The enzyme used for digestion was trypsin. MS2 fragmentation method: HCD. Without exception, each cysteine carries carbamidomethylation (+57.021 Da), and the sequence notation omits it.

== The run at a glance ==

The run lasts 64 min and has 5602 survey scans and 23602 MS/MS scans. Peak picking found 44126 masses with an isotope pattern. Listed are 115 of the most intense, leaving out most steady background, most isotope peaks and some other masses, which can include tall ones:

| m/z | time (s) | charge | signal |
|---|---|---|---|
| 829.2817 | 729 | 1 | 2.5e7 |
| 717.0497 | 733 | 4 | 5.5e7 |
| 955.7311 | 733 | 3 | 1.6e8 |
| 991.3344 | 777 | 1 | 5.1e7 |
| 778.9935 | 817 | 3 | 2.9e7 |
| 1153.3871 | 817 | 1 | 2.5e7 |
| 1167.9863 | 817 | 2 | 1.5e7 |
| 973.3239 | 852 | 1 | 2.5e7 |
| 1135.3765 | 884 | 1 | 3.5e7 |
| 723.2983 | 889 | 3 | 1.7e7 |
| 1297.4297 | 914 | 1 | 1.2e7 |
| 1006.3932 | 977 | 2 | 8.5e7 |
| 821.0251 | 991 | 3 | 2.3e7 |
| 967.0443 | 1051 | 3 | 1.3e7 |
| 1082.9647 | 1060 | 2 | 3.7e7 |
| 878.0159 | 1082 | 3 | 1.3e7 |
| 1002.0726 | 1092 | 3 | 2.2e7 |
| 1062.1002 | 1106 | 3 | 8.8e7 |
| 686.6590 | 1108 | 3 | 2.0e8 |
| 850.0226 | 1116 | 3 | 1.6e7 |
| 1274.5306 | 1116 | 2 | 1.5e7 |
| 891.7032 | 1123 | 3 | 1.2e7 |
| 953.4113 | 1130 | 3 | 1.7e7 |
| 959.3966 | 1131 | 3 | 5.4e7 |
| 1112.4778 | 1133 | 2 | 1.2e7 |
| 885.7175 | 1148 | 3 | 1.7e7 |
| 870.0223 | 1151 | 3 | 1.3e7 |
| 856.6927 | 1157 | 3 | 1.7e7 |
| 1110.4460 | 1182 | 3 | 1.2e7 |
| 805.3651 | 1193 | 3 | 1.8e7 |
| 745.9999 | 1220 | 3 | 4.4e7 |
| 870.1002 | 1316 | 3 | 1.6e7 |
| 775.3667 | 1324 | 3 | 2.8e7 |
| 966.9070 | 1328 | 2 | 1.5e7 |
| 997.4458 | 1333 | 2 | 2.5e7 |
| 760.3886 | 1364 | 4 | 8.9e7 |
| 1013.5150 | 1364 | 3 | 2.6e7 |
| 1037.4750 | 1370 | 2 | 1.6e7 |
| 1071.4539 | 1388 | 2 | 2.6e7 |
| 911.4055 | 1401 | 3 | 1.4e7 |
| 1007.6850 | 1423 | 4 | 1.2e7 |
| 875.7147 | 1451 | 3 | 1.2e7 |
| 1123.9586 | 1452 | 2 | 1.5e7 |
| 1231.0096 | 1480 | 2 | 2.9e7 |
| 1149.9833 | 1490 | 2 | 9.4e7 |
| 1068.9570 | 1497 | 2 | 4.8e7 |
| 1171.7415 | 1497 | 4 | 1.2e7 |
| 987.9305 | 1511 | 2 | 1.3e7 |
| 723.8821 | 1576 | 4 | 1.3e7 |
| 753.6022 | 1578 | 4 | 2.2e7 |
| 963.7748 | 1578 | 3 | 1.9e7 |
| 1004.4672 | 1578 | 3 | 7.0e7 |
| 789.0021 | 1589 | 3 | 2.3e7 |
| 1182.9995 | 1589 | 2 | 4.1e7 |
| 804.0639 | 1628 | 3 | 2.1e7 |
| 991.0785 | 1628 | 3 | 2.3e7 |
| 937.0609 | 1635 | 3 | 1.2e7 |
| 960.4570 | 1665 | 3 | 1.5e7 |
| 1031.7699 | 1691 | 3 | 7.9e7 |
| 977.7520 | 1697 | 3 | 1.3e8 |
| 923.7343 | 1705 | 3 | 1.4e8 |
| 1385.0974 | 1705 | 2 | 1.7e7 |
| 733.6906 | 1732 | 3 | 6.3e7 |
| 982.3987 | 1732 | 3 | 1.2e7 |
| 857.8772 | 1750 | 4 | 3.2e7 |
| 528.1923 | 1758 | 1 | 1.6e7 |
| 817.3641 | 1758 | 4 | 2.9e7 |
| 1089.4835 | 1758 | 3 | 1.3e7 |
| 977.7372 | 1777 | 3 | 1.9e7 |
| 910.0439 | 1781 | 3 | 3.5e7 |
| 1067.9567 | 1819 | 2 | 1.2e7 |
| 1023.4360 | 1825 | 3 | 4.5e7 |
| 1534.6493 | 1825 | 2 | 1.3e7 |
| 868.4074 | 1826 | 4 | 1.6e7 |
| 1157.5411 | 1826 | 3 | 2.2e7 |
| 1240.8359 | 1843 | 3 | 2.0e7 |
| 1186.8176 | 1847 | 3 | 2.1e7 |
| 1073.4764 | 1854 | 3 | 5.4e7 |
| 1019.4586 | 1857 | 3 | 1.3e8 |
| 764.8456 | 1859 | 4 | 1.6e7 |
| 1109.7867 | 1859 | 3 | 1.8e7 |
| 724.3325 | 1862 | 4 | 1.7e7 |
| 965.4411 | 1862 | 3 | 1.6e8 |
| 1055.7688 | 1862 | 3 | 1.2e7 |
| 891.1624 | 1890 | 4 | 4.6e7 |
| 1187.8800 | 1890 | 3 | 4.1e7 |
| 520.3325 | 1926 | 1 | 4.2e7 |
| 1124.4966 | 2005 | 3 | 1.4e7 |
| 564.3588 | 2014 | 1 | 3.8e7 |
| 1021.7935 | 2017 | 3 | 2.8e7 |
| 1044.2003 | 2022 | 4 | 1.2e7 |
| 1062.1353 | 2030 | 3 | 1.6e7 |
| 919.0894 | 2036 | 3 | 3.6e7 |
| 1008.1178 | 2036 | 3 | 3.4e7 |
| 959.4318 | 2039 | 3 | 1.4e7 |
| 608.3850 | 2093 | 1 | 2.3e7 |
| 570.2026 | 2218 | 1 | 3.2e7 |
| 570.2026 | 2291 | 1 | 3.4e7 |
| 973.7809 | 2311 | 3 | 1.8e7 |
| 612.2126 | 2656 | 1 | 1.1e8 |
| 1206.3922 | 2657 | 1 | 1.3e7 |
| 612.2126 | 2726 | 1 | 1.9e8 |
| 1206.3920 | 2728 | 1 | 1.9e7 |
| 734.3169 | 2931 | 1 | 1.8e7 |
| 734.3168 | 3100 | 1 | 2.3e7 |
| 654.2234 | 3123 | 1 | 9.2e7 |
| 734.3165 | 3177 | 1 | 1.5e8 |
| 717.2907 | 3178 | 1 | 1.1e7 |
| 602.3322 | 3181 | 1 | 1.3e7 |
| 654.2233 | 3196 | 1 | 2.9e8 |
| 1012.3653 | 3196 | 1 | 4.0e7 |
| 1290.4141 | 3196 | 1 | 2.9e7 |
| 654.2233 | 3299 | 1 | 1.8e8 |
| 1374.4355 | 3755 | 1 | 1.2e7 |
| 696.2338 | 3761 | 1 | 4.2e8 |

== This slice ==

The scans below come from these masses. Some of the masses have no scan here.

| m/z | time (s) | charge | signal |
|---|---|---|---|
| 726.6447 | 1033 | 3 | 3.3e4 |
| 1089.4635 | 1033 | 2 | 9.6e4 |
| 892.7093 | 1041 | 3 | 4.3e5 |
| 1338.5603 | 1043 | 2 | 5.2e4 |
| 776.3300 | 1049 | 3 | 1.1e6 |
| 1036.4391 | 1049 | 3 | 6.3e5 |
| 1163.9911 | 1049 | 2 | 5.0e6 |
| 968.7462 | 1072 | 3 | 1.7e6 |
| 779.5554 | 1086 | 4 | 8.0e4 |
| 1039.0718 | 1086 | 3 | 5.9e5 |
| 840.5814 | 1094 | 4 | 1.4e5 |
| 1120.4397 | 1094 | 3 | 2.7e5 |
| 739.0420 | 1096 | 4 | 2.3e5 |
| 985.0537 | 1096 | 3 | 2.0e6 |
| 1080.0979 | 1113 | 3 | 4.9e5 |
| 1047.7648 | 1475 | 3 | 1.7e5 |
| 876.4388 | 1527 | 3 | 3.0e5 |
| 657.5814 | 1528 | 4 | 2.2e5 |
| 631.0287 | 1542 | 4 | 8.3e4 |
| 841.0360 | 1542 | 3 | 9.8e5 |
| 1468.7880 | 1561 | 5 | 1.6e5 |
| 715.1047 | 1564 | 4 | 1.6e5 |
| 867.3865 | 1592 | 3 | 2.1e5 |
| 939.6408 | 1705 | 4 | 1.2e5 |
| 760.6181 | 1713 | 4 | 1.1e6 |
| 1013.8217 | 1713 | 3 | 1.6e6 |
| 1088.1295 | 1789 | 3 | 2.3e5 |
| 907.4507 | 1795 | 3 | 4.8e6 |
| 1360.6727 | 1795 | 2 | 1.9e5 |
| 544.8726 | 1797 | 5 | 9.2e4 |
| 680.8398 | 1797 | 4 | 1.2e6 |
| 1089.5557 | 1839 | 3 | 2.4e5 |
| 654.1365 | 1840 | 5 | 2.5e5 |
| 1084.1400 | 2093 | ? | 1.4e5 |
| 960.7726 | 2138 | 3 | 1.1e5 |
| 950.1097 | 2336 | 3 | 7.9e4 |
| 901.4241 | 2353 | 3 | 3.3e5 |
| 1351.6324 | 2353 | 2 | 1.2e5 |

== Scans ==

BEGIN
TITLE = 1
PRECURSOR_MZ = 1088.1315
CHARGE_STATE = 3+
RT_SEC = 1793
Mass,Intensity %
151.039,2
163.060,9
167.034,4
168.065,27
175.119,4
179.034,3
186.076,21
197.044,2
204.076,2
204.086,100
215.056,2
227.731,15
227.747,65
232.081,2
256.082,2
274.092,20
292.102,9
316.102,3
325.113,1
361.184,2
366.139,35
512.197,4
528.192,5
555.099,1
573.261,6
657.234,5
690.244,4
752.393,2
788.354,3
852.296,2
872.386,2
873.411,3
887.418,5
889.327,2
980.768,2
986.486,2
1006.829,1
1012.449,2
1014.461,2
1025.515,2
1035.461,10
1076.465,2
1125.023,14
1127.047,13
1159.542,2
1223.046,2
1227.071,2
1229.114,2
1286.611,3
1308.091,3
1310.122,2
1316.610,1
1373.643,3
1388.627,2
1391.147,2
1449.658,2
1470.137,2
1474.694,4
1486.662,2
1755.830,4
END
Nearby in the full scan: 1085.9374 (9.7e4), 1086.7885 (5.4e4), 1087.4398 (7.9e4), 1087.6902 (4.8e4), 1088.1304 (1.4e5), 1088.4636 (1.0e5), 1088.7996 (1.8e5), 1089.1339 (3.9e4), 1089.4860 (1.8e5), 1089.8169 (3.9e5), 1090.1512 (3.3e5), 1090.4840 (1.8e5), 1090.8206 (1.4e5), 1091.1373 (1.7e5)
Match: SDGVNVTGGCLVVSQPDADR plus an N-glycan near 1216 Da; its composition is open, 90%
Fragment assignments: 204.086 ox HexNAc; 366.139 ox HexHexNAc; 168.065 ox HexNAc-2H2O; 186.076 ox HexNAc-H2O; 1125.023 Y1++; 573.261 y5; 887.418 y8; 528.192 ox Hex2HexNAc; 1474.694 y14; 175.119 y1; 788.354 y7; 1373.643 y13; 1388.627 Y4++; 1159.542 b12; 361.184 y3; 986.486 y9; 1316.610 y12

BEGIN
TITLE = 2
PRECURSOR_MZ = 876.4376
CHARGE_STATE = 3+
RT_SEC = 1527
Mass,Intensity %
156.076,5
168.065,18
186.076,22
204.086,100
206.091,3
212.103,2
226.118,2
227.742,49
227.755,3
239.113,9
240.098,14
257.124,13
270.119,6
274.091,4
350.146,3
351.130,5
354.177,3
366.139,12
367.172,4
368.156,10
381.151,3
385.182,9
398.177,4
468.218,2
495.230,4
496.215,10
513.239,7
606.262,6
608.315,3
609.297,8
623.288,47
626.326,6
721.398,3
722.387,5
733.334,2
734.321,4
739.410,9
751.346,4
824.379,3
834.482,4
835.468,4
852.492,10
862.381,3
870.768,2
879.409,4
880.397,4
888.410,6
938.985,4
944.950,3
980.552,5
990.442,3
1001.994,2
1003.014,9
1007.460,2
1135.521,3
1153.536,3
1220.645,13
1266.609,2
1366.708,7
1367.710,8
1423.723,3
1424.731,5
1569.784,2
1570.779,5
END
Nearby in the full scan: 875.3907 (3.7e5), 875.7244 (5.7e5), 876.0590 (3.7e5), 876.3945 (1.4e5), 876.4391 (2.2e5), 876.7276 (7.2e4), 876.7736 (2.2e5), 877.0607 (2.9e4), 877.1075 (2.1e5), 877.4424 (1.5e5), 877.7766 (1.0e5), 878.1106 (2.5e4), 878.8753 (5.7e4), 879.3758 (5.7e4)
Match: QQQQLLIQQQQQQQQQPQQNH, 99%
Fragment assignments: 623.288 y5; 240.098 b2-NH3; 257.124 b2; 496.215 b4-NH3; 852.492 b7; 368.156 b3-NH3; 385.182 b3; 739.410 b6; 239.113 b2-H2O; 609.297 b5-NH3; 513.239 b4; 606.262 y5-NH3; 270.119 y2; 888.410 y14++; 626.326 b5; 156.076 y1; 722.387 b6-NH3; 980.552 b8; 398.177 y3; 751.346 y6; 367.172 b3-H2O; 879.409 y7; 495.230 b4-H2O; 734.321 y6-NH3; 835.468 b7-NH3; 834.482 b7-H2O; 354.177 int QQP; 721.398 b6-H2O; 944.950 y15++; 990.442 y8-NH3; 381.151 y3-NH3; 862.381 y7-NH3; 1135.521 y9; 608.315 b5-H2O; 824.379 y13++; 226.118 int QP; 870.768 prec-NH3+++; 468.218 int PQQN; 1007.460 y8

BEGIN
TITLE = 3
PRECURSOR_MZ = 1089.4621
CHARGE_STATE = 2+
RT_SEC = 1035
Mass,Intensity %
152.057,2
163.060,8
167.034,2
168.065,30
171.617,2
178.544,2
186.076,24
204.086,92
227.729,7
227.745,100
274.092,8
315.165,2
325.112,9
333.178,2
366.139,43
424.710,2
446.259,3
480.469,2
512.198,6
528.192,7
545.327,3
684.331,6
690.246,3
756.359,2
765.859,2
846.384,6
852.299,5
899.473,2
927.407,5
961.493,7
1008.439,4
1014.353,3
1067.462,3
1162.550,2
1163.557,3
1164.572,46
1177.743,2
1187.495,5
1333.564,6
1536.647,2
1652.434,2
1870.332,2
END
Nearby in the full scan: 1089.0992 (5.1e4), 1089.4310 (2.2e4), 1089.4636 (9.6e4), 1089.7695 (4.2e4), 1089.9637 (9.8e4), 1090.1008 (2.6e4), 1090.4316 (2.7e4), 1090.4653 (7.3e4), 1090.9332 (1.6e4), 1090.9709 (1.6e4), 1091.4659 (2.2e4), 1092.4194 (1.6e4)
Match: NSSQVLGEK, glycosylated (about 1216 Da of glycan, composition uncertain), 90%
Fragment assignments: 204.086 ox HexNAc; 1164.572 Y1; 366.139 ox HexHexNAc; 168.065 ox HexNAc-2H2O; 186.076 ox HexNAc-H2O; 528.192 ox Hex2HexNAc; 961.493 Y0; 846.384 Y4++; 684.331 Y2++; 927.407 Y5++; 446.259 y4; 545.327 y5; 333.178 y3; 315.165 y3-H2O

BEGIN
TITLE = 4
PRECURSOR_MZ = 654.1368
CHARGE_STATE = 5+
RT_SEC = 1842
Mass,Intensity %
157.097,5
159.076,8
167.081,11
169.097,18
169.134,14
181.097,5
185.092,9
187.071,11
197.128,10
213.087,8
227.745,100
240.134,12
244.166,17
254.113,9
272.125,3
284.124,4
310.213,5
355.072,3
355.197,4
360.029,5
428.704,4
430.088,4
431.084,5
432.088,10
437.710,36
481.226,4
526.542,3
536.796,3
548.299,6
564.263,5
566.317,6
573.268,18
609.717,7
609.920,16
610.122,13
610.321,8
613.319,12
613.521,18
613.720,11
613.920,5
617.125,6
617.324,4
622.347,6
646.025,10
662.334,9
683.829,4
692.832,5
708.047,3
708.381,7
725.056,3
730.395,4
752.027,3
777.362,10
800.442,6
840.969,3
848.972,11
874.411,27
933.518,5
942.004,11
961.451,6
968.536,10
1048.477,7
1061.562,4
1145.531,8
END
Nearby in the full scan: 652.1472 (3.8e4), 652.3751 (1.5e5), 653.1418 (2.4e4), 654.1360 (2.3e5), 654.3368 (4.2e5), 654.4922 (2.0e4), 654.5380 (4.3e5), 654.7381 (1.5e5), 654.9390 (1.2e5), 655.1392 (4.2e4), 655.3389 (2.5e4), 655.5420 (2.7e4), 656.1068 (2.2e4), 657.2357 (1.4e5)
Match: ADPVLLN(deam)NHSNLKPAPTVPAAPSSPDTTSEPK, 30%; ADPVLLNN(deam)HSNLKPAPTVPAAPSSPDTTSEPK, 30%; ADPVLLNNHSN(deam)LKPAPTVPAAPSSPDTTSEPK, 25%
Fragment assignments (first sequence): 437.710 y8++; 874.411 y8; 573.268 y11++; 244.166 y2; 240.134 int PAA; 942.004 b18++; 187.071 b2; 777.362 y7; 662.334 y6; 254.113 int PSS-H2O; 159.076 a2; 1145.531 y11; 708.381 b21+++ isotope; 1048.477 y10; 961.451 y9; 310.213 int PVL; 564.263 y11-H2O++; 692.832 y14++; 1061.562 b21++; 355.197 y3-H2O; 284.124 b3; 683.829 y14-H2O++; 481.226 y9++; 428.704 y8-H2O++; 708.047 b21+++; 272.125 int PSS

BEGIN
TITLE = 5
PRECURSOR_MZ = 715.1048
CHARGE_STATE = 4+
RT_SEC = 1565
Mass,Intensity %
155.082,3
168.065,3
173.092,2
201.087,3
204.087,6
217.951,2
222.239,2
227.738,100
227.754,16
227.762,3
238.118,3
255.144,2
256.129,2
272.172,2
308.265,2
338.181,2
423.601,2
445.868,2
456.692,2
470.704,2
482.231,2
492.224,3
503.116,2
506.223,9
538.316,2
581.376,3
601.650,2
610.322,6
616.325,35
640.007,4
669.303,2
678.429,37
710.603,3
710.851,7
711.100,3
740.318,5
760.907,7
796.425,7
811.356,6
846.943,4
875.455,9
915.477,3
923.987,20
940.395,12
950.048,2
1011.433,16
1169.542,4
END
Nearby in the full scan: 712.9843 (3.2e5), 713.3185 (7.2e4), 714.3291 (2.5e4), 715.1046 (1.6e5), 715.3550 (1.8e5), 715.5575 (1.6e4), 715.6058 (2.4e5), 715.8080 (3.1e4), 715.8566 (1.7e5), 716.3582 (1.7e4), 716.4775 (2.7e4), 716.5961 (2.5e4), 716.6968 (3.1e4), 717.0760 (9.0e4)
Match: VTHGSEEAEAPGTASSAAEGPKDPPVLPR, 99%
Fragment assignments: 678.429 y6; 616.325 y19+++; 923.987 y19++; 1011.433 b10; 940.395 b9; 875.455 y18++; 506.223 b10++; 760.907 y15++; 710.851 prec-NH3++++; 796.425 y16++; 811.356 b8; 740.318 b7; 846.943 y17++; 640.007 y20+++; 238.118 int PGT-H2O; 915.477 y19-NH3++; 201.087 int EA; 711.100 prec-NH3++++ isotope; 581.376 y5; 710.603 prec-H2O++++; 155.082 int PG; 470.704 b9++; 255.144 y2-NH3; 256.129 int PGT; 173.092 int TA; 538.316 y10++; 669.303 b14++; 482.231 b5; 272.172 y2; 338.181 b3

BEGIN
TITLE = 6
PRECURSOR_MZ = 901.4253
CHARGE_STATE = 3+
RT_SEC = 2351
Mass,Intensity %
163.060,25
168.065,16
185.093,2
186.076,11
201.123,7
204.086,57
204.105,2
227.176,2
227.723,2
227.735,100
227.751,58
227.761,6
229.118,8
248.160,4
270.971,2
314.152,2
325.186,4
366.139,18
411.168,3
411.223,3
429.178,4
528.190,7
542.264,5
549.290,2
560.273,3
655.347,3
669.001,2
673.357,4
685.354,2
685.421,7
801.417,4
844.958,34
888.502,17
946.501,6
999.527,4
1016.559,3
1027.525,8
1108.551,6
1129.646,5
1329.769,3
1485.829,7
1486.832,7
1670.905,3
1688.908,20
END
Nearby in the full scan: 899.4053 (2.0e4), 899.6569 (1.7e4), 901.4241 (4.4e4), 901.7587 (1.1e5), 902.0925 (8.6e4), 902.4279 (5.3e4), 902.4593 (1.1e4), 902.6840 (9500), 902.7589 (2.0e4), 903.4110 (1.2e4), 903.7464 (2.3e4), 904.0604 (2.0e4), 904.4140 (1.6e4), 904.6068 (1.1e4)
Match: EVMSLLQPLN(HexNAc2Hex5)ITK, 90%
Fragment assignments: 204.086 ox HexNAc; 844.958 Y1++; 1688.908 Y1; 366.139 ox HexHexNAc; 168.065 ox HexNAc-2H2O; 186.076 ox HexNAc-H2O; 229.118 b2; 1027.525 Y3++; 685.421 y6; 1486.832 Y0 isotope; 1485.829 Y0; 201.123 a2; 528.190 ox Hex2HexNAc; 946.501 Y2++; 542.264 b5-H2O; 248.160 y2; 325.186 int PLN; 801.417 b7; 429.178 b4-H2O; 673.357 b6; 560.273 b5; 655.347 b6-H2O; 685.354 Y3+++; 227.176 int LL

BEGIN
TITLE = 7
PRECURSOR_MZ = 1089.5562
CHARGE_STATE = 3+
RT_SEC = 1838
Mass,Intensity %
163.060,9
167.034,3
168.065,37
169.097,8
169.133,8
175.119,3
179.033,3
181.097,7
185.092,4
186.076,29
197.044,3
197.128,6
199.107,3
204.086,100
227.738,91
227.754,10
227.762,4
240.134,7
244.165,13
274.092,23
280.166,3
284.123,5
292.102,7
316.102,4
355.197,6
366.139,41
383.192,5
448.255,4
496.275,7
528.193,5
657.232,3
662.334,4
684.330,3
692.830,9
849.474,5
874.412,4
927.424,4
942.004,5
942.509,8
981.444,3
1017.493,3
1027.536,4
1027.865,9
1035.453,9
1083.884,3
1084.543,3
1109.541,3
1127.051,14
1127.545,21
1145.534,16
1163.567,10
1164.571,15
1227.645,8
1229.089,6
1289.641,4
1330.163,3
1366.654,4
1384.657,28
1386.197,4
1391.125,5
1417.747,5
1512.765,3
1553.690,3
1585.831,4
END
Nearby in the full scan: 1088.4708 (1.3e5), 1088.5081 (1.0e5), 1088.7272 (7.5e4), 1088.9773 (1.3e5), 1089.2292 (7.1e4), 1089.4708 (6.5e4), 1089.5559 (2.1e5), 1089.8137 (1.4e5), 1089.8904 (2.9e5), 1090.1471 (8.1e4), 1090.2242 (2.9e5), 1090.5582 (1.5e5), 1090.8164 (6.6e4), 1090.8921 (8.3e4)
Match: ADPVLLN(deam)NHSNLKPAPTVPAAPSSPDTTSEPK, 35%; ADPVLLNN(deam)HSNLKPAPTVPAAPSSPDTTSEPK, 30%; ADPVLLNNHSN(deam)LKPAPTVPAAPSSPDTTSEPK, 20%
Fragment assignments (first sequence): 1384.657 y14; 1145.534 y11; 244.165 y2; 1027.865 y30+++ isotope; 692.830 y14++; 942.509 b18++ isotope; 496.275 b5; 355.197 y3-H2O; 383.192 b4; 942.004 b18++; 284.123 b3; 1417.747 b13; 662.334 y6; 1366.654 y14-H2O; 1027.536 y30+++; 1585.831 b15; 874.412 y8; 1289.641 b12; 1386.197 y27++; 1083.884 prec-NH3+++

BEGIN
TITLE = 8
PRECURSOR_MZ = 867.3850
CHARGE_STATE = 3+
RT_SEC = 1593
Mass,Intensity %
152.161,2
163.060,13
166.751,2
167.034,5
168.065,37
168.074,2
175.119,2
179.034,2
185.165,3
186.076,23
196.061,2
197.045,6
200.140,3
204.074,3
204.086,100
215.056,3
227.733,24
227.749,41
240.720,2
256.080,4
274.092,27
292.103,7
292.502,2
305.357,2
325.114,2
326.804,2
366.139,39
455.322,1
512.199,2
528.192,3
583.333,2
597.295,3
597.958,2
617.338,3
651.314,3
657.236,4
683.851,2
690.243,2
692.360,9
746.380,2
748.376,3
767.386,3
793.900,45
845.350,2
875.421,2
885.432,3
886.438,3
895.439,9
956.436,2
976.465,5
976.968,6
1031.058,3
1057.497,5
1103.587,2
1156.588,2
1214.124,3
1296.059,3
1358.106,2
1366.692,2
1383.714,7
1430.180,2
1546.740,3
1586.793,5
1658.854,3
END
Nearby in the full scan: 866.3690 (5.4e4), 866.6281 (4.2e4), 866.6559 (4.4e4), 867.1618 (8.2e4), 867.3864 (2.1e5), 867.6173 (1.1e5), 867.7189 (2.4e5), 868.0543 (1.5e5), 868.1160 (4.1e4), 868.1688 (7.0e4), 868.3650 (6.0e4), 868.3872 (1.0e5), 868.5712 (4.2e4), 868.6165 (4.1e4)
Match: NLSALHMVTNQR plus an N-glycan near 1216 Da; its composition is open, 90%
Fragment assignments: 204.086 ox HexNAc; 793.900 Y1++; 366.139 ox HexHexNAc; 168.065 ox HexNAc-2H2O; 186.076 ox HexNAc-H2O; 692.360 Y0++; 895.439 Y2++; 1383.714 Y0; 976.968 Y3++ isotope; 1586.793 Y1; 1057.497 Y4++; 976.465 Y3++; 528.192 ox Hex2HexNAc; 748.376 y6; 651.314 Y3+++; 597.295 Y2+++; 886.438 y7 isotope; 617.338 y5; 767.386 b7; 885.432 y7; 200.140 a2; 1156.588 y10; 175.119 y1

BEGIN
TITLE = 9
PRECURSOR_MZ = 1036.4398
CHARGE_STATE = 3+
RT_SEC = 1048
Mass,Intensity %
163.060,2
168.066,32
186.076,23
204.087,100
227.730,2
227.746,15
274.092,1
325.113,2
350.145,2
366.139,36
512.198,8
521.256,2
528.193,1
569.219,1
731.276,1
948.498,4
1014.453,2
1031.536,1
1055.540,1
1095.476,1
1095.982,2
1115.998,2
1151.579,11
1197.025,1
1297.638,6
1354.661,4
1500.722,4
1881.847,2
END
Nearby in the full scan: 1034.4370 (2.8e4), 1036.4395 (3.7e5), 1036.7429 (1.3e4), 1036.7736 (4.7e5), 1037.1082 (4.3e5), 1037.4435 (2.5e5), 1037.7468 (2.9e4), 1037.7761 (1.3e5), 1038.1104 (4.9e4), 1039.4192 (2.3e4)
Match: no confident match

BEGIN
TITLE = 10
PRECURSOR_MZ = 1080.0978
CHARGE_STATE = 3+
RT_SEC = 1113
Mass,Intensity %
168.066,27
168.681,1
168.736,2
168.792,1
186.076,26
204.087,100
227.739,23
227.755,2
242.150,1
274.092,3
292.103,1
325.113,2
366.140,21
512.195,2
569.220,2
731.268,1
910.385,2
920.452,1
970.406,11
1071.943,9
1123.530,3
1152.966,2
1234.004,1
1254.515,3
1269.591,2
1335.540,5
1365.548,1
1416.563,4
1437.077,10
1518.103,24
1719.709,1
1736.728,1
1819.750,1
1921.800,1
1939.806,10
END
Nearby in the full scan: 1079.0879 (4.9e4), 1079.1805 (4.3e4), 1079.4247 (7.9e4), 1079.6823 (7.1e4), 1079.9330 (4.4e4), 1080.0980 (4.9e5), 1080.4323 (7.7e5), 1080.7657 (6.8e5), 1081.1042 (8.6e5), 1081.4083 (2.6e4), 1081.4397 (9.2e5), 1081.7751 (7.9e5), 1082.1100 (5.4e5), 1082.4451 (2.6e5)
Match: unassigned

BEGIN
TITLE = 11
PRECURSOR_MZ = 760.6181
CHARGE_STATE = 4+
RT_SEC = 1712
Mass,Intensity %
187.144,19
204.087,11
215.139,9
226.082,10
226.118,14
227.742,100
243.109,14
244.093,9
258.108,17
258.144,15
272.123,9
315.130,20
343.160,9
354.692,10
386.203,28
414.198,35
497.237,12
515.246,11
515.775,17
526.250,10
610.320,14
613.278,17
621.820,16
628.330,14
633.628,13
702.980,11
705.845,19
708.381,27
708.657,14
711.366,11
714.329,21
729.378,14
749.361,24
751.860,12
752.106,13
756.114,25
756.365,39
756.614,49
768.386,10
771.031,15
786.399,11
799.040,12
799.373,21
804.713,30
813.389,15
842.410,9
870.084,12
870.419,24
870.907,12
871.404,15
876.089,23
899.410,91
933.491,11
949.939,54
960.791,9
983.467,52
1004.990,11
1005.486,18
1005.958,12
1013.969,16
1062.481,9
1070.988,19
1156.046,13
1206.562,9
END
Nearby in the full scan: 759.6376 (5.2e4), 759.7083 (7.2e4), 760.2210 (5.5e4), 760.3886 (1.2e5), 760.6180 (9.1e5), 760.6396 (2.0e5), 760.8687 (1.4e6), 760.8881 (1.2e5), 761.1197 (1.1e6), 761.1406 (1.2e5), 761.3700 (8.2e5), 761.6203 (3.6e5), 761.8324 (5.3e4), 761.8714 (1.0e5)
Match: AADGVTLTGINQTGDQSGQNKPSSVSSYEK, 99%
Fragment assignments: 899.410 y17++; 949.939 y18++; 983.467 y9; 756.614 prec-NH3++++ isotope; 756.365 prec-NH3++++; 414.198 b5; 804.713 y23+++; 386.203 a5; 756.114 prec-H2O++++; 749.361 y14++; 876.089 y25+++; 714.329 y20+++; 315.130 b4; 1070.988 y20++; 705.845 y13++; 187.144 int TL-CO; 258.108 b3; 613.278 y5; 1013.969 y19++; 871.404 y16++ isotope; 771.031 y22+++; 258.144 y2-H2O; 813.389 y15++; 628.330 b7; 610.320 b7-H2O; 729.378 b8; 243.109 int NQ; 633.628 y18+++; 1156.046 y22++; 870.907 y16++; 497.237 b6-H2O; 515.246 b6; 711.366 b8-H2O; 786.399 b9; 768.386 b9-H2O; 526.250 y4; 343.160 int ADGV; 244.093 int DQ; 842.410 y24+++; 1206.562 y23++; 1062.481 y20-NH3++; 215.139 int TL; 272.123 int DGV

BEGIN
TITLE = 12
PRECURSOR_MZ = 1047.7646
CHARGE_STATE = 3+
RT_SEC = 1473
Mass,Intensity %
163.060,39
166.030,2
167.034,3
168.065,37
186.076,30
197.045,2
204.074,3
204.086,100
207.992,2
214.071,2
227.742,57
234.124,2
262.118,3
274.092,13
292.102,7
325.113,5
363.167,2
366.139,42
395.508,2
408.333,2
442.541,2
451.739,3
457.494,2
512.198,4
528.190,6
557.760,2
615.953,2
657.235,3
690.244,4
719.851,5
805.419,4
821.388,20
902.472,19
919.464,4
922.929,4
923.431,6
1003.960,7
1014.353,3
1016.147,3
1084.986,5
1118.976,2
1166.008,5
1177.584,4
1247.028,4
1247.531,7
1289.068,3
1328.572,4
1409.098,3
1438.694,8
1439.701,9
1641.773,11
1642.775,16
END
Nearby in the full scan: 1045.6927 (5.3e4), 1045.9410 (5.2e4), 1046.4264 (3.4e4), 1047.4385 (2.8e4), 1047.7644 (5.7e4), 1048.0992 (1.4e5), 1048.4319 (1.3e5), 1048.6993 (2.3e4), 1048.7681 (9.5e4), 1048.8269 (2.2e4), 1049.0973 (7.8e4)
Match: NFTSSPPGQTQFK plus an N-glycan near 1703 Da; its composition is open, 90%
Fragment assignments: 204.086 ox HexNAc; 366.139 ox HexHexNAc; 168.065 ox HexNAc-2H2O; 186.076 ox HexNAc-H2O; 821.388 Y1++; 902.472 y8; 1642.775 Y1 isotope; 1641.773 Y1; 1439.701 Y0 isotope; 1438.694 Y0; 1003.960 Y3++; 528.190 ox Hex2HexNAc; 923.431 Y2++ isotope; 1084.986 Y4++; 719.851 Y0++; 1166.008 Y5++; 922.929 Y2++; 805.419 y7; 1177.584 y11; 451.739 y8++; 262.118 b2; 363.167 b3; 234.124 a2

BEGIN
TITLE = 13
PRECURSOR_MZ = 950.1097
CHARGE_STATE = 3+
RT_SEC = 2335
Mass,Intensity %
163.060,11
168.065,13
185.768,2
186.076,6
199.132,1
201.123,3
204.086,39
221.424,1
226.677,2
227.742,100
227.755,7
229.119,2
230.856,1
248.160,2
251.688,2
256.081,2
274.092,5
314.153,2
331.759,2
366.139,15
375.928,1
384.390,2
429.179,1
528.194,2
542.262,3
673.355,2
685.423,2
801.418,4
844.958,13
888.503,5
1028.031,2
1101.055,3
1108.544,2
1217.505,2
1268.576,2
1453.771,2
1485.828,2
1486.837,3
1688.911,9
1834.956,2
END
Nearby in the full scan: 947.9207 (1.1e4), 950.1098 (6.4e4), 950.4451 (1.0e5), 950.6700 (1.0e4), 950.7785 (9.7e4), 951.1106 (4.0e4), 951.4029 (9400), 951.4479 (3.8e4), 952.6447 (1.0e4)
Match: EVMSLLQPLN(HexNAc2Hex5Fuc1)ITK, 90%
Fragment assignments: 204.086 ox HexNAc; 366.139 ox HexHexNAc; 168.065 ox HexNAc-2H2O; 844.958 Y1++; 1688.911 Y1; 186.076 ox HexNAc-H2O; 801.418 b7; 1486.837 Y0 isotope; 542.262 b5-H2O; 201.123 a2; 528.194 ox Hex2HexNAc; 685.423 y6; 673.355 b6; 1485.828 Y0; 248.160 y2; 1108.544 Y4++; 229.119 b2; 1834.956 Y1+Fuc; 429.179 b4-H2O

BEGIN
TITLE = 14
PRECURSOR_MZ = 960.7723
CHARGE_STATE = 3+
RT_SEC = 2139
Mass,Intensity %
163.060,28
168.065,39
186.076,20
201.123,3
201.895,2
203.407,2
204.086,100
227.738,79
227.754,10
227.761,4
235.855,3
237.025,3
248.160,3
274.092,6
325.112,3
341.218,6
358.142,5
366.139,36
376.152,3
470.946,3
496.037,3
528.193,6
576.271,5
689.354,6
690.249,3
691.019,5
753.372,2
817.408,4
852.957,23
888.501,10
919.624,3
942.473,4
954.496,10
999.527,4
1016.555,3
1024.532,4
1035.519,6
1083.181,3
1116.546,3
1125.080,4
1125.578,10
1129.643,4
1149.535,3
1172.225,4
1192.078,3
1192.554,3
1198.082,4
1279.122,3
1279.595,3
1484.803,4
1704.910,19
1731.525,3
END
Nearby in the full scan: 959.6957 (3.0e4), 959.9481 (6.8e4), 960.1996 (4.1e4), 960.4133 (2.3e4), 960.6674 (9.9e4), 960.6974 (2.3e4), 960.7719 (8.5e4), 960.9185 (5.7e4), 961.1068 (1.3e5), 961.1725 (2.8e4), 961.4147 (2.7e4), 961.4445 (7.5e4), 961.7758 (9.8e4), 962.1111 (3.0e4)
Match: EVM(ox)SLLQPLN(HexNAc2Hex6)ITK, 90%
Fragment assignments: 204.086 ox HexNAc; 168.065 ox HexNAc-2H2O; 366.139 ox HexHexNAc; 852.957 Y1++; 186.076 ox HexNAc-H2O; 1704.910 Y1; 954.496 Y2++; 689.354 b6; 528.193 ox Hex2HexNAc; 1035.519 Y3++; 341.218 int LNI; 576.271 b5; 358.142 b3-H2O; 817.408 b7; 1116.546 Y4++; 201.123 a2; 376.152 b3; 248.160 y2

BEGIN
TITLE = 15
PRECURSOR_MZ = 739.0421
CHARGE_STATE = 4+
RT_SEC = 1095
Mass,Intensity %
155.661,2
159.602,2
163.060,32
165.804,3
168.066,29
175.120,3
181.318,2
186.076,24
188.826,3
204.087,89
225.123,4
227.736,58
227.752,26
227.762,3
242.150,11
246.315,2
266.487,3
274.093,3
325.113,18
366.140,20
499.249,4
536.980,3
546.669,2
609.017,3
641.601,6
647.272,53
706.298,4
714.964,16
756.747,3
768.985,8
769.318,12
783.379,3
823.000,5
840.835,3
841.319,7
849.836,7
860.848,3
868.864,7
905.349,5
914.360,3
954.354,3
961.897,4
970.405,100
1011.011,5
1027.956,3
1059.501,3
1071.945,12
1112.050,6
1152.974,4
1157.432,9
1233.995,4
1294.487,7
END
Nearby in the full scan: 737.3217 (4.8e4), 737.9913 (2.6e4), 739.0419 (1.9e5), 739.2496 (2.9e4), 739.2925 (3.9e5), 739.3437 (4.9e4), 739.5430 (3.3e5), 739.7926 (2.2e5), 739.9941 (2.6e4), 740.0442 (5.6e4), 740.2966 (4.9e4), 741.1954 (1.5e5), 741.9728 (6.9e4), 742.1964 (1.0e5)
Match: LQQEFHCCGSN(HexNAc2Hex5)NSR, 90%
Fragment assignments: 970.405 Y1++; 204.087 ox HexNAc; 647.272 Y1+++; 168.066 ox HexNAc-2H2O; 186.076 ox HexNAc-H2O; 366.140 ox HexHexNAc; 714.964 Y2+++; 769.318 Y3+++ isotope; 1071.945 Y2++; 242.150 b2; 768.985 Y3+++; 868.864 Y0++; 823.000 Y4+++; 1152.974 Y3++; 225.123 b2-NH3; 499.249 b4; 1233.995 Y4++; 783.379 b6; 954.354 y8; 175.120 y1

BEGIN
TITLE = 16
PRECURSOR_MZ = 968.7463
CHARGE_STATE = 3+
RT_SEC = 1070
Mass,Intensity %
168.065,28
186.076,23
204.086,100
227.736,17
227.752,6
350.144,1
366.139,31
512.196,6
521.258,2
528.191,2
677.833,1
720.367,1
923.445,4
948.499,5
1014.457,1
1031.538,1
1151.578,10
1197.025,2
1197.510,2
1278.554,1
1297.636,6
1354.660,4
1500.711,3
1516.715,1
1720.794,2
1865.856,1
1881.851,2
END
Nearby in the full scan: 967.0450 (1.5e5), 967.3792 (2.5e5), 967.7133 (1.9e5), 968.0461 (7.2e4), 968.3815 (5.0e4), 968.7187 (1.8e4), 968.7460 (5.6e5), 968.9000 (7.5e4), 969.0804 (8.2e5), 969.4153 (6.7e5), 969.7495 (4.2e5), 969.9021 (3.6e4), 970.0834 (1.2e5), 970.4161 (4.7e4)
Match: no reliable match

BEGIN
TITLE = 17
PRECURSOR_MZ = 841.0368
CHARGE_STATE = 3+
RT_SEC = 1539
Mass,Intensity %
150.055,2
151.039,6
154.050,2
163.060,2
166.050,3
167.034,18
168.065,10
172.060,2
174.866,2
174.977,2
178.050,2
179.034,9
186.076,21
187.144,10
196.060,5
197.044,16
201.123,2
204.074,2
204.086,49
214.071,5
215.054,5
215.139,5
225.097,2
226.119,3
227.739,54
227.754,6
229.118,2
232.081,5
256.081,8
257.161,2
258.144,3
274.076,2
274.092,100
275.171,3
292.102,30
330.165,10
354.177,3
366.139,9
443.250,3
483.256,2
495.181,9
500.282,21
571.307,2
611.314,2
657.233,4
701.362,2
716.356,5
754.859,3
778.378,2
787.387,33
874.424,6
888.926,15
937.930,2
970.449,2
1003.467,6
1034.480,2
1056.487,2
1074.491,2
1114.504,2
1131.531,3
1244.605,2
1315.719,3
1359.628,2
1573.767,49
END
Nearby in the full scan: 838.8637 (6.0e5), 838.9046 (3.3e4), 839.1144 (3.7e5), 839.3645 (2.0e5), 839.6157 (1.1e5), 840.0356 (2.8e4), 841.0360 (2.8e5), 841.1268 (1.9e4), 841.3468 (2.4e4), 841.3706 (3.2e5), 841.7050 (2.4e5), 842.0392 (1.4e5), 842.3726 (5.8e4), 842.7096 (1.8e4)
Match: TLDLQEGTSEPQQK with O-linked sugar of composition HexNAc1Hex1NeuAc2 (+947.323 Da); the site is not settled, 90%
Fragment assignments: 274.092 ox NeuAc-H2O; 1573.767 Y0; 204.086 ox HexNAc; 787.387 Y0++; 292.102 ox NeuAc; 186.076 ox HexNAc-H2O; 500.282 y4; 888.926 Y1++; 330.165 b3; 168.065 ox HexNAc-2H2O; 187.144 a2; 366.139 ox HexHexNAc; 1003.467 y9; 874.424 y8; 716.356 y6; 215.139 b2; 657.233 ox HexHexNAcNeuAc; 226.119 int PQ; 275.171 y2; 1131.531 y10; 258.144 y2-NH3; 354.177 int PQQ; 443.250 b4; 1114.504 y10-NH3; 1244.605 y11; 571.307 b5; 1359.628 y12; 201.123 int LD-CO; 1056.487 b10-H2O; 1074.491 b10; 483.256 y4-NH3; 229.118 int LD; 611.314 y5-H2O; 257.161 y2-H2O

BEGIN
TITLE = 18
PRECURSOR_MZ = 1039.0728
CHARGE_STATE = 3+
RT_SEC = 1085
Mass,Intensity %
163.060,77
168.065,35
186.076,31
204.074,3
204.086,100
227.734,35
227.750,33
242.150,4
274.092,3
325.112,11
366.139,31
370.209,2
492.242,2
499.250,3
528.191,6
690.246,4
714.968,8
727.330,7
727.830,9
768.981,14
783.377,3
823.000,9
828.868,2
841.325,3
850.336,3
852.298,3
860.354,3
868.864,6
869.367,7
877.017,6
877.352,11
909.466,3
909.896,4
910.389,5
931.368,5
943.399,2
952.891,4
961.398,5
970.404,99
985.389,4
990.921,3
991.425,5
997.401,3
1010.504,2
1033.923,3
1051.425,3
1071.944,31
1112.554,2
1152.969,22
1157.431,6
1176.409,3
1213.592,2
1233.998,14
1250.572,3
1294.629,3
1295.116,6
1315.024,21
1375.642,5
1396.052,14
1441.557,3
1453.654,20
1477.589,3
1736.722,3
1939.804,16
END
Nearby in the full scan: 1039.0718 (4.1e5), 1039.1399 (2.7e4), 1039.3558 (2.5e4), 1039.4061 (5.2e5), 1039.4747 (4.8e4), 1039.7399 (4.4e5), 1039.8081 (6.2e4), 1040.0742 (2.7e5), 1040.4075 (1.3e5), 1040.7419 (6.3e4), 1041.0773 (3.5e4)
Match: LQQEFHCCGSN(HexNAc2Hex6)NSR, 90%
Fragment assignments: 204.086 ox HexNAc; 970.404 Y1++; 168.065 ox HexNAc-2H2O; 366.139 ox HexHexNAc; 186.076 ox HexNAc-H2O; 1071.944 Y2++; 1152.969 Y3++; 1315.024 Y5++; 1939.804 Y1; 768.981 Y3+++; 1233.998 Y4++; 877.352 Y5+++ isotope; 823.000 Y4+++; 714.968 Y2+++; 869.367 Y0++ isotope; 868.864 Y0++; 528.191 ox Hex2HexNAc; 877.017 Y5+++; 242.150 b2; 783.377 b6; 1736.722 Y0; 499.250 b4; 370.209 b3; 943.399 b7

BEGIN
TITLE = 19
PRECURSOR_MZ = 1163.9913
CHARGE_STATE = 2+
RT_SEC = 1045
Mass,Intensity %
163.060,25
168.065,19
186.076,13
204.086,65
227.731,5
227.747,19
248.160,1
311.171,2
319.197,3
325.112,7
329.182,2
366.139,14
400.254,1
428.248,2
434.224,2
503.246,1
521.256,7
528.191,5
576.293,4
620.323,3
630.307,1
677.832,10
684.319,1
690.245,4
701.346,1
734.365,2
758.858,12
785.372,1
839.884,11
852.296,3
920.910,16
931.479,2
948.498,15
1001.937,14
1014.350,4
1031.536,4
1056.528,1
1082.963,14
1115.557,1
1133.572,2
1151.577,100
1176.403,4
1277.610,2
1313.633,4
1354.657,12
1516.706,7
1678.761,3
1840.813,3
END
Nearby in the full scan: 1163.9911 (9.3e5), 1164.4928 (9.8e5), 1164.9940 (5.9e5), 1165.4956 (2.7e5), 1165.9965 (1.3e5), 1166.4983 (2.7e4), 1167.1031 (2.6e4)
Match: ITN(HexNAc2Hex6)VSDATK, 90%
Fragment assignments: 1151.577 Y1; 204.086 ox HexNAc; 168.065 ox HexNAc-2H2O; 920.910 Y5++; 948.498 Y0; 366.139 ox HexHexNAc; 186.076 ox HexNAc-H2O; 1354.657 Y2; 758.858 Y3++; 839.884 Y4++; 677.832 Y2++; 1516.706 Y3; 521.256 y5; 528.191 ox Hex2HexNAc; 576.293 Y1++; 319.197 y3; 1678.761 Y4; 1840.813 Y5; 620.323 y6; 434.224 y4; 329.182 b3; 428.248 b4; 311.171 b3-H2O; 734.365 y7; 400.254 a4; 684.319 b7-NH3; 630.307 b6; 248.160 y2; 503.246 y5-H2O; 785.372 b8-NH3; 701.346 b7

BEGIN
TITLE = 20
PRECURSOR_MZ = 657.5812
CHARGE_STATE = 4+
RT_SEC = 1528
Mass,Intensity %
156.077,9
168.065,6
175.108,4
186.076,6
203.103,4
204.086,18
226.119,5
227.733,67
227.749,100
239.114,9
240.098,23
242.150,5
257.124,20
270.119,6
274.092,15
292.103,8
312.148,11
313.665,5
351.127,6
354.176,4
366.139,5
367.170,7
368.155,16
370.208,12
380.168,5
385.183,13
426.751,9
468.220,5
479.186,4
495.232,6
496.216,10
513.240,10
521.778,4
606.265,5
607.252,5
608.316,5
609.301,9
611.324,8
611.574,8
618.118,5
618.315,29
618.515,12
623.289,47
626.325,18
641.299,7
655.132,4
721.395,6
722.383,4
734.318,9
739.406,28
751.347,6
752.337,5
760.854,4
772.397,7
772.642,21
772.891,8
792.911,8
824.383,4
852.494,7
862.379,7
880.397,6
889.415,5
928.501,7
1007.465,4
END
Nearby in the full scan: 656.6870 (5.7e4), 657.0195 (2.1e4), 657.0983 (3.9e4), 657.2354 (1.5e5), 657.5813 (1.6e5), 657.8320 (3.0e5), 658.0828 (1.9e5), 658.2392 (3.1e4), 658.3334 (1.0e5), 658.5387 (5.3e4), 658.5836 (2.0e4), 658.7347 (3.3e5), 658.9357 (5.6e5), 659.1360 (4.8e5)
The same neutral mass as scan 2, in a different charge state and at about the same time. Shared peaks include scan 2's b6, b7, y1, y2, y5, y6, y8 and y13++.
Match: QQQQLLIQQQQQQQQQPQQNH, 99%
Fragment assignments: 623.289 y5; 739.406 b6; 240.098 b2-NH3; 257.124 b2; 626.325 b5; 368.155 b3-NH3; 385.183 b3; 370.208 int QQL; 312.148 y5++; 496.216 b4-NH3; 513.240 b4; 156.077 y1; 734.318 y6-NH3; 609.301 b5-NH3; 239.114 b2-H2O; 367.170 b3-H2O; 852.494 b7; 862.379 y7-NH3; 751.347 y6; 721.395 b6-H2O; 495.232 b4-H2O; 270.119 y2; 380.168 y3-H2O; 226.119 int QP; 606.265 y5-NH3; 242.150 int QL; 608.316 b5-H2O; 468.220 int PQQN; 722.383 b6-NH3; 824.383 y13++; 1007.465 y8; 354.176 int QQP

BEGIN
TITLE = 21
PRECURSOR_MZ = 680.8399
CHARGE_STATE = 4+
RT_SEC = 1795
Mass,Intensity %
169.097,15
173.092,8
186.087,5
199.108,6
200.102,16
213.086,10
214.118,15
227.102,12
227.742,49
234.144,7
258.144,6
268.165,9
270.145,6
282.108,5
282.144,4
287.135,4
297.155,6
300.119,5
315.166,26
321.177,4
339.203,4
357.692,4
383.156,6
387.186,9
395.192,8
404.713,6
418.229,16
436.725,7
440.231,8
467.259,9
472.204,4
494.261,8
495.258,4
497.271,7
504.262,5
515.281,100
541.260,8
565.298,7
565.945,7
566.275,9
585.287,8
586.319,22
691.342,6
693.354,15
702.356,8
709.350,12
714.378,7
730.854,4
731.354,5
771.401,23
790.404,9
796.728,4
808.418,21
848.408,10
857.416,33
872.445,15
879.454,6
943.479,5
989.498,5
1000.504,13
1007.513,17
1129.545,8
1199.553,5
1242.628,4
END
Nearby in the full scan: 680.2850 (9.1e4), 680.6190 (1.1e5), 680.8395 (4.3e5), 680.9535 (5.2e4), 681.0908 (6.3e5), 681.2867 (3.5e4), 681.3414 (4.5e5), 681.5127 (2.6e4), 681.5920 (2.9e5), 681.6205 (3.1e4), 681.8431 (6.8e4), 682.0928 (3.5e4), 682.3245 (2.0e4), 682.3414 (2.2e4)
Match: AAATPEPAVAQPDSTALEGATGQAPPSSK, 99%
Fragment assignments: 515.281 y5; 857.416 y18++; 315.166 b4; 771.401 y8; 586.319 y6; 808.418 b9; 1007.513 b11; 200.102 int AQ; 418.229 y4; 872.445 y9; 169.097 int PA; 214.118 b3; 1000.504 y11; 227.102 int PE; 709.350 b8; 213.086 int PD; 848.408 y18-H2O++; 467.259 int PAVAQ; 790.404 b9-H2O; 268.165 int PAV; 585.287 int PDSTAL; 541.260 b6; 173.092 int AT; 494.261 int PEPAV; 395.192 int PEPA; 1129.545 y12; 497.271 y5-H2O; 234.144 y2; 565.298 int PEPAVA; 436.725 y9++; 714.378 y7; 879.454 b10; 258.144 y5++; 691.342 b8-H2O; 270.145 int ATP; 199.108 int TP; 297.155 b4-H2O; 282.108 int PDS-H2O; 300.119 int PDS; 186.087 int GQ; 989.498 b11-H2O; 943.479 y10; 339.203 int PAVA; 321.177 y3; 287.135 int TGQ; 1242.628 y13; 472.204 int PDSTA; 357.692 y7++; 282.144 int PPS

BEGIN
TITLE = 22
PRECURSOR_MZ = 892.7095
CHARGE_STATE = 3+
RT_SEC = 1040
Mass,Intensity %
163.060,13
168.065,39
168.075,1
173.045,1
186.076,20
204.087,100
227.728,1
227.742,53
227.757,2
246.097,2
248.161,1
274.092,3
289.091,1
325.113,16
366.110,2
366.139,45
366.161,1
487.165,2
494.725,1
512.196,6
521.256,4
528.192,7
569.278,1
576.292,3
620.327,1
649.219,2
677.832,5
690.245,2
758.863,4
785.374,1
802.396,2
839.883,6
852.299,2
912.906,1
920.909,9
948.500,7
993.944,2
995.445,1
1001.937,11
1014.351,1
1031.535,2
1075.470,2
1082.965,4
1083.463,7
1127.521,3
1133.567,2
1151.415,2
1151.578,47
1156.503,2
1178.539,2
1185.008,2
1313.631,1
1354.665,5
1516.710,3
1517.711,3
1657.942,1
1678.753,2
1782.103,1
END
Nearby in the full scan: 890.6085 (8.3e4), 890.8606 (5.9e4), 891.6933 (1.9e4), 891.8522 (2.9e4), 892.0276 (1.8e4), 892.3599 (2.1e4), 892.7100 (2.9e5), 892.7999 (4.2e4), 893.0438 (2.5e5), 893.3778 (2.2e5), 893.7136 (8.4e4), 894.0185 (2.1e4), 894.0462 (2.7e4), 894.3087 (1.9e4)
Match: ITN(HexNAc3Hex6Fuc1)VSDATK, 90%
Fragment assignments: 204.087 ox HexNAc; 1151.578 Y1; 366.139 ox HexHexNAc; 168.065 ox HexNAc-2H2O; 186.076 ox HexNAc-H2O; 920.909 Y5++; 948.500 Y0; 528.192 ox Hex2HexNAc; 839.883 Y4++; 512.196 ox HexHexNAcFuc; 677.832 Y2++; 1354.665 Y2; 758.863 Y3++; 521.256 y5; 1517.711 Y3 isotope; 576.292 Y1++; 1516.710 Y3; 1678.753 Y4; 802.396 b8; 785.374 b8-NH3; 248.161 y2; 620.327 y6

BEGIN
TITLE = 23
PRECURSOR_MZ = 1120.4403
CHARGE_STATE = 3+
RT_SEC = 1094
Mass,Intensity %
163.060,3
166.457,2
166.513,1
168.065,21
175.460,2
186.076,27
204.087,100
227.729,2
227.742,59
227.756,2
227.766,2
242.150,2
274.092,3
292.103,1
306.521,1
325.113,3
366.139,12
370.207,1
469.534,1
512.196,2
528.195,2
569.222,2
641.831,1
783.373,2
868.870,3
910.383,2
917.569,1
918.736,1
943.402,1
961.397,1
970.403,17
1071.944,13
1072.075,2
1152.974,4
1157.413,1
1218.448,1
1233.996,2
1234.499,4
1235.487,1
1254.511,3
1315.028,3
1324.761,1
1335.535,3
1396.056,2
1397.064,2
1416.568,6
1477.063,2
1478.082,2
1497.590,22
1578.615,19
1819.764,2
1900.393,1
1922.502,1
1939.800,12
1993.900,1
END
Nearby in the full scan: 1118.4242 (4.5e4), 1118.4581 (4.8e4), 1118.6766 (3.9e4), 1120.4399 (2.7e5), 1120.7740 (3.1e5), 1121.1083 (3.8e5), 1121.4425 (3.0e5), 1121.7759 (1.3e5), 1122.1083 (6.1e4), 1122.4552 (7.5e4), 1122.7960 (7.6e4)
Match: LQQEFHCCGSNNSR carrying about 1623 Da of N-glycan of unsettled composition, 90%
Fragment assignments: 204.087 ox HexNAc; 186.076 ox HexNAc-H2O; 168.065 ox HexNAc-2H2O; 970.403 Y1++; 1071.944 Y2++; 366.139 ox HexHexNAc; 1939.800 Y1; 1152.974 Y3++; 1234.499 Y4++ isotope; 1315.028 Y5++; 868.870 Y0++; 1233.996 Y4++; 242.150 b2; 783.373 b6; 528.195 ox Hex2HexNAc; 370.207 b3; 943.402 b7

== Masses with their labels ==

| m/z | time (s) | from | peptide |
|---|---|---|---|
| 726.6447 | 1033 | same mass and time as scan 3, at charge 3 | NSSQVLGEK plus an N-glycan near 1216 Da; its composition is open |
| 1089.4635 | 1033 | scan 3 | NSSQVLGEK plus an N-glycan near 1216 Da; its composition is open |
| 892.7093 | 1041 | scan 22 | ITN(HexNAc3Hex6Fuc1)VSDATK |
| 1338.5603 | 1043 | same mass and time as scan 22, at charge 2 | ITN(HexNAc3Hex6Fuc1)VSDATK |
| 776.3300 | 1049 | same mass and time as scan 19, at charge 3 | ITN(HexNAc2Hex6)VSDATK |
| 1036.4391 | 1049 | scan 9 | unassigned |
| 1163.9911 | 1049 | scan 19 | ITN(HexNAc2Hex6)VSDATK |
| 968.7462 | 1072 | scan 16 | unassigned |
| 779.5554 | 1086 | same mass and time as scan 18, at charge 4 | LQQEFHCCGSN(HexNAc2Hex6)NSR |
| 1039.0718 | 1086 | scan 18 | LQQEFHCCGSN(HexNAc2Hex6)NSR |
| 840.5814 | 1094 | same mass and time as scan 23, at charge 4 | LQQEFHCCGSNNSR with an N-glycan of about 1623 Da, composition not settled |
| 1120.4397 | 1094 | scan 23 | LQQEFHCCGSNNSR carrying about 1623 Da of N-glycan of unsettled composition |
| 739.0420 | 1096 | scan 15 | LQQEFHCCGSN(HexNAc2Hex5)NSR |
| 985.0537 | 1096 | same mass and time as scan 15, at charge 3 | LQQEFHCCGSN(HexNAc2Hex5)NSR |
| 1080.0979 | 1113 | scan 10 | unassigned |
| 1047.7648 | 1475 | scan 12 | NFTSSPPGQTQFK, glycosylated (about 1703 Da of glycan, composition uncertain) |
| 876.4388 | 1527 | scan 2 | QQQQLLIQQQQQQQQQPQQNH |
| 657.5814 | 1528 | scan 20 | QQQQLLIQQQQQQQQQPQQNH |
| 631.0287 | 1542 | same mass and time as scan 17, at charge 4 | TLDLQEGTSEPQQK and O-linked sugar of composition HexNAc1Hex1NeuAc2 (+947.323 Da), position not fixed by the fragments |
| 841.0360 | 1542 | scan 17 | TLDLQEGTSEPQQK with O-linked sugar of composition HexNAc1Hex1NeuAc2 (+947.323 Da) (unlocalised) |
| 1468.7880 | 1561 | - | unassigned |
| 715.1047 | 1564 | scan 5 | VTHGSEEAEAPGTASSAAEGPKDPPVLPR |
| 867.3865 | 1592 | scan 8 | NLSALHMVTNQR with an N-glycan of about 1216 Da, composition not settled |
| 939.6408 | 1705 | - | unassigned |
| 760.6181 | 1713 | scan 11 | AADGVTLTGINQTGDQSGQNKPSSVSSYEK |
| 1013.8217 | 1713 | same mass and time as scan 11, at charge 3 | AADGVTLTGINQTGDQSGQNKPSSVSSYEK |
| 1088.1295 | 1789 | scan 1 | SDGVNVTGGCLVVSQPDADR with an N-glycan of about 1216 Da, composition not settled |
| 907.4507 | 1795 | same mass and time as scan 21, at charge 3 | AAATPEPAVAQPDSTALEGATGQAPPSSK |
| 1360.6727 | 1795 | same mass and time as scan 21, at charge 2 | AAATPEPAVAQPDSTALEGATGQAPPSSK |
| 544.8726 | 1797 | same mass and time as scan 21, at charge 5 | AAATPEPAVAQPDSTALEGATGQAPPSSK |
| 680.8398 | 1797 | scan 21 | AAATPEPAVAQPDSTALEGATGQAPPSSK |
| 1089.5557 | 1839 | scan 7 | ADPVLLN(deam)NHSNLKPAPTVPAAPSSPDTTSEPK (site uncertain) |
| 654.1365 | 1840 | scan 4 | ADPVLLN(deam)NHSNLKPAPTVPAAPSSPDTTSEPK (site uncertain) |
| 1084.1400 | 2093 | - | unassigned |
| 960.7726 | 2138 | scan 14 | EVM(ox)SLLQPLN(HexNAc2Hex6)ITK |
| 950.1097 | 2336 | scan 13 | EVMSLLQPLN(HexNAc2Hex5Fuc1)ITK |
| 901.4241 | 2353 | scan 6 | EVMSLLQPLN(HexNAc2Hex5)ITK |
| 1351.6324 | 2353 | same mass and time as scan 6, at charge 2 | EVMSLLQPLN(HexNAc2Hex5)ITK |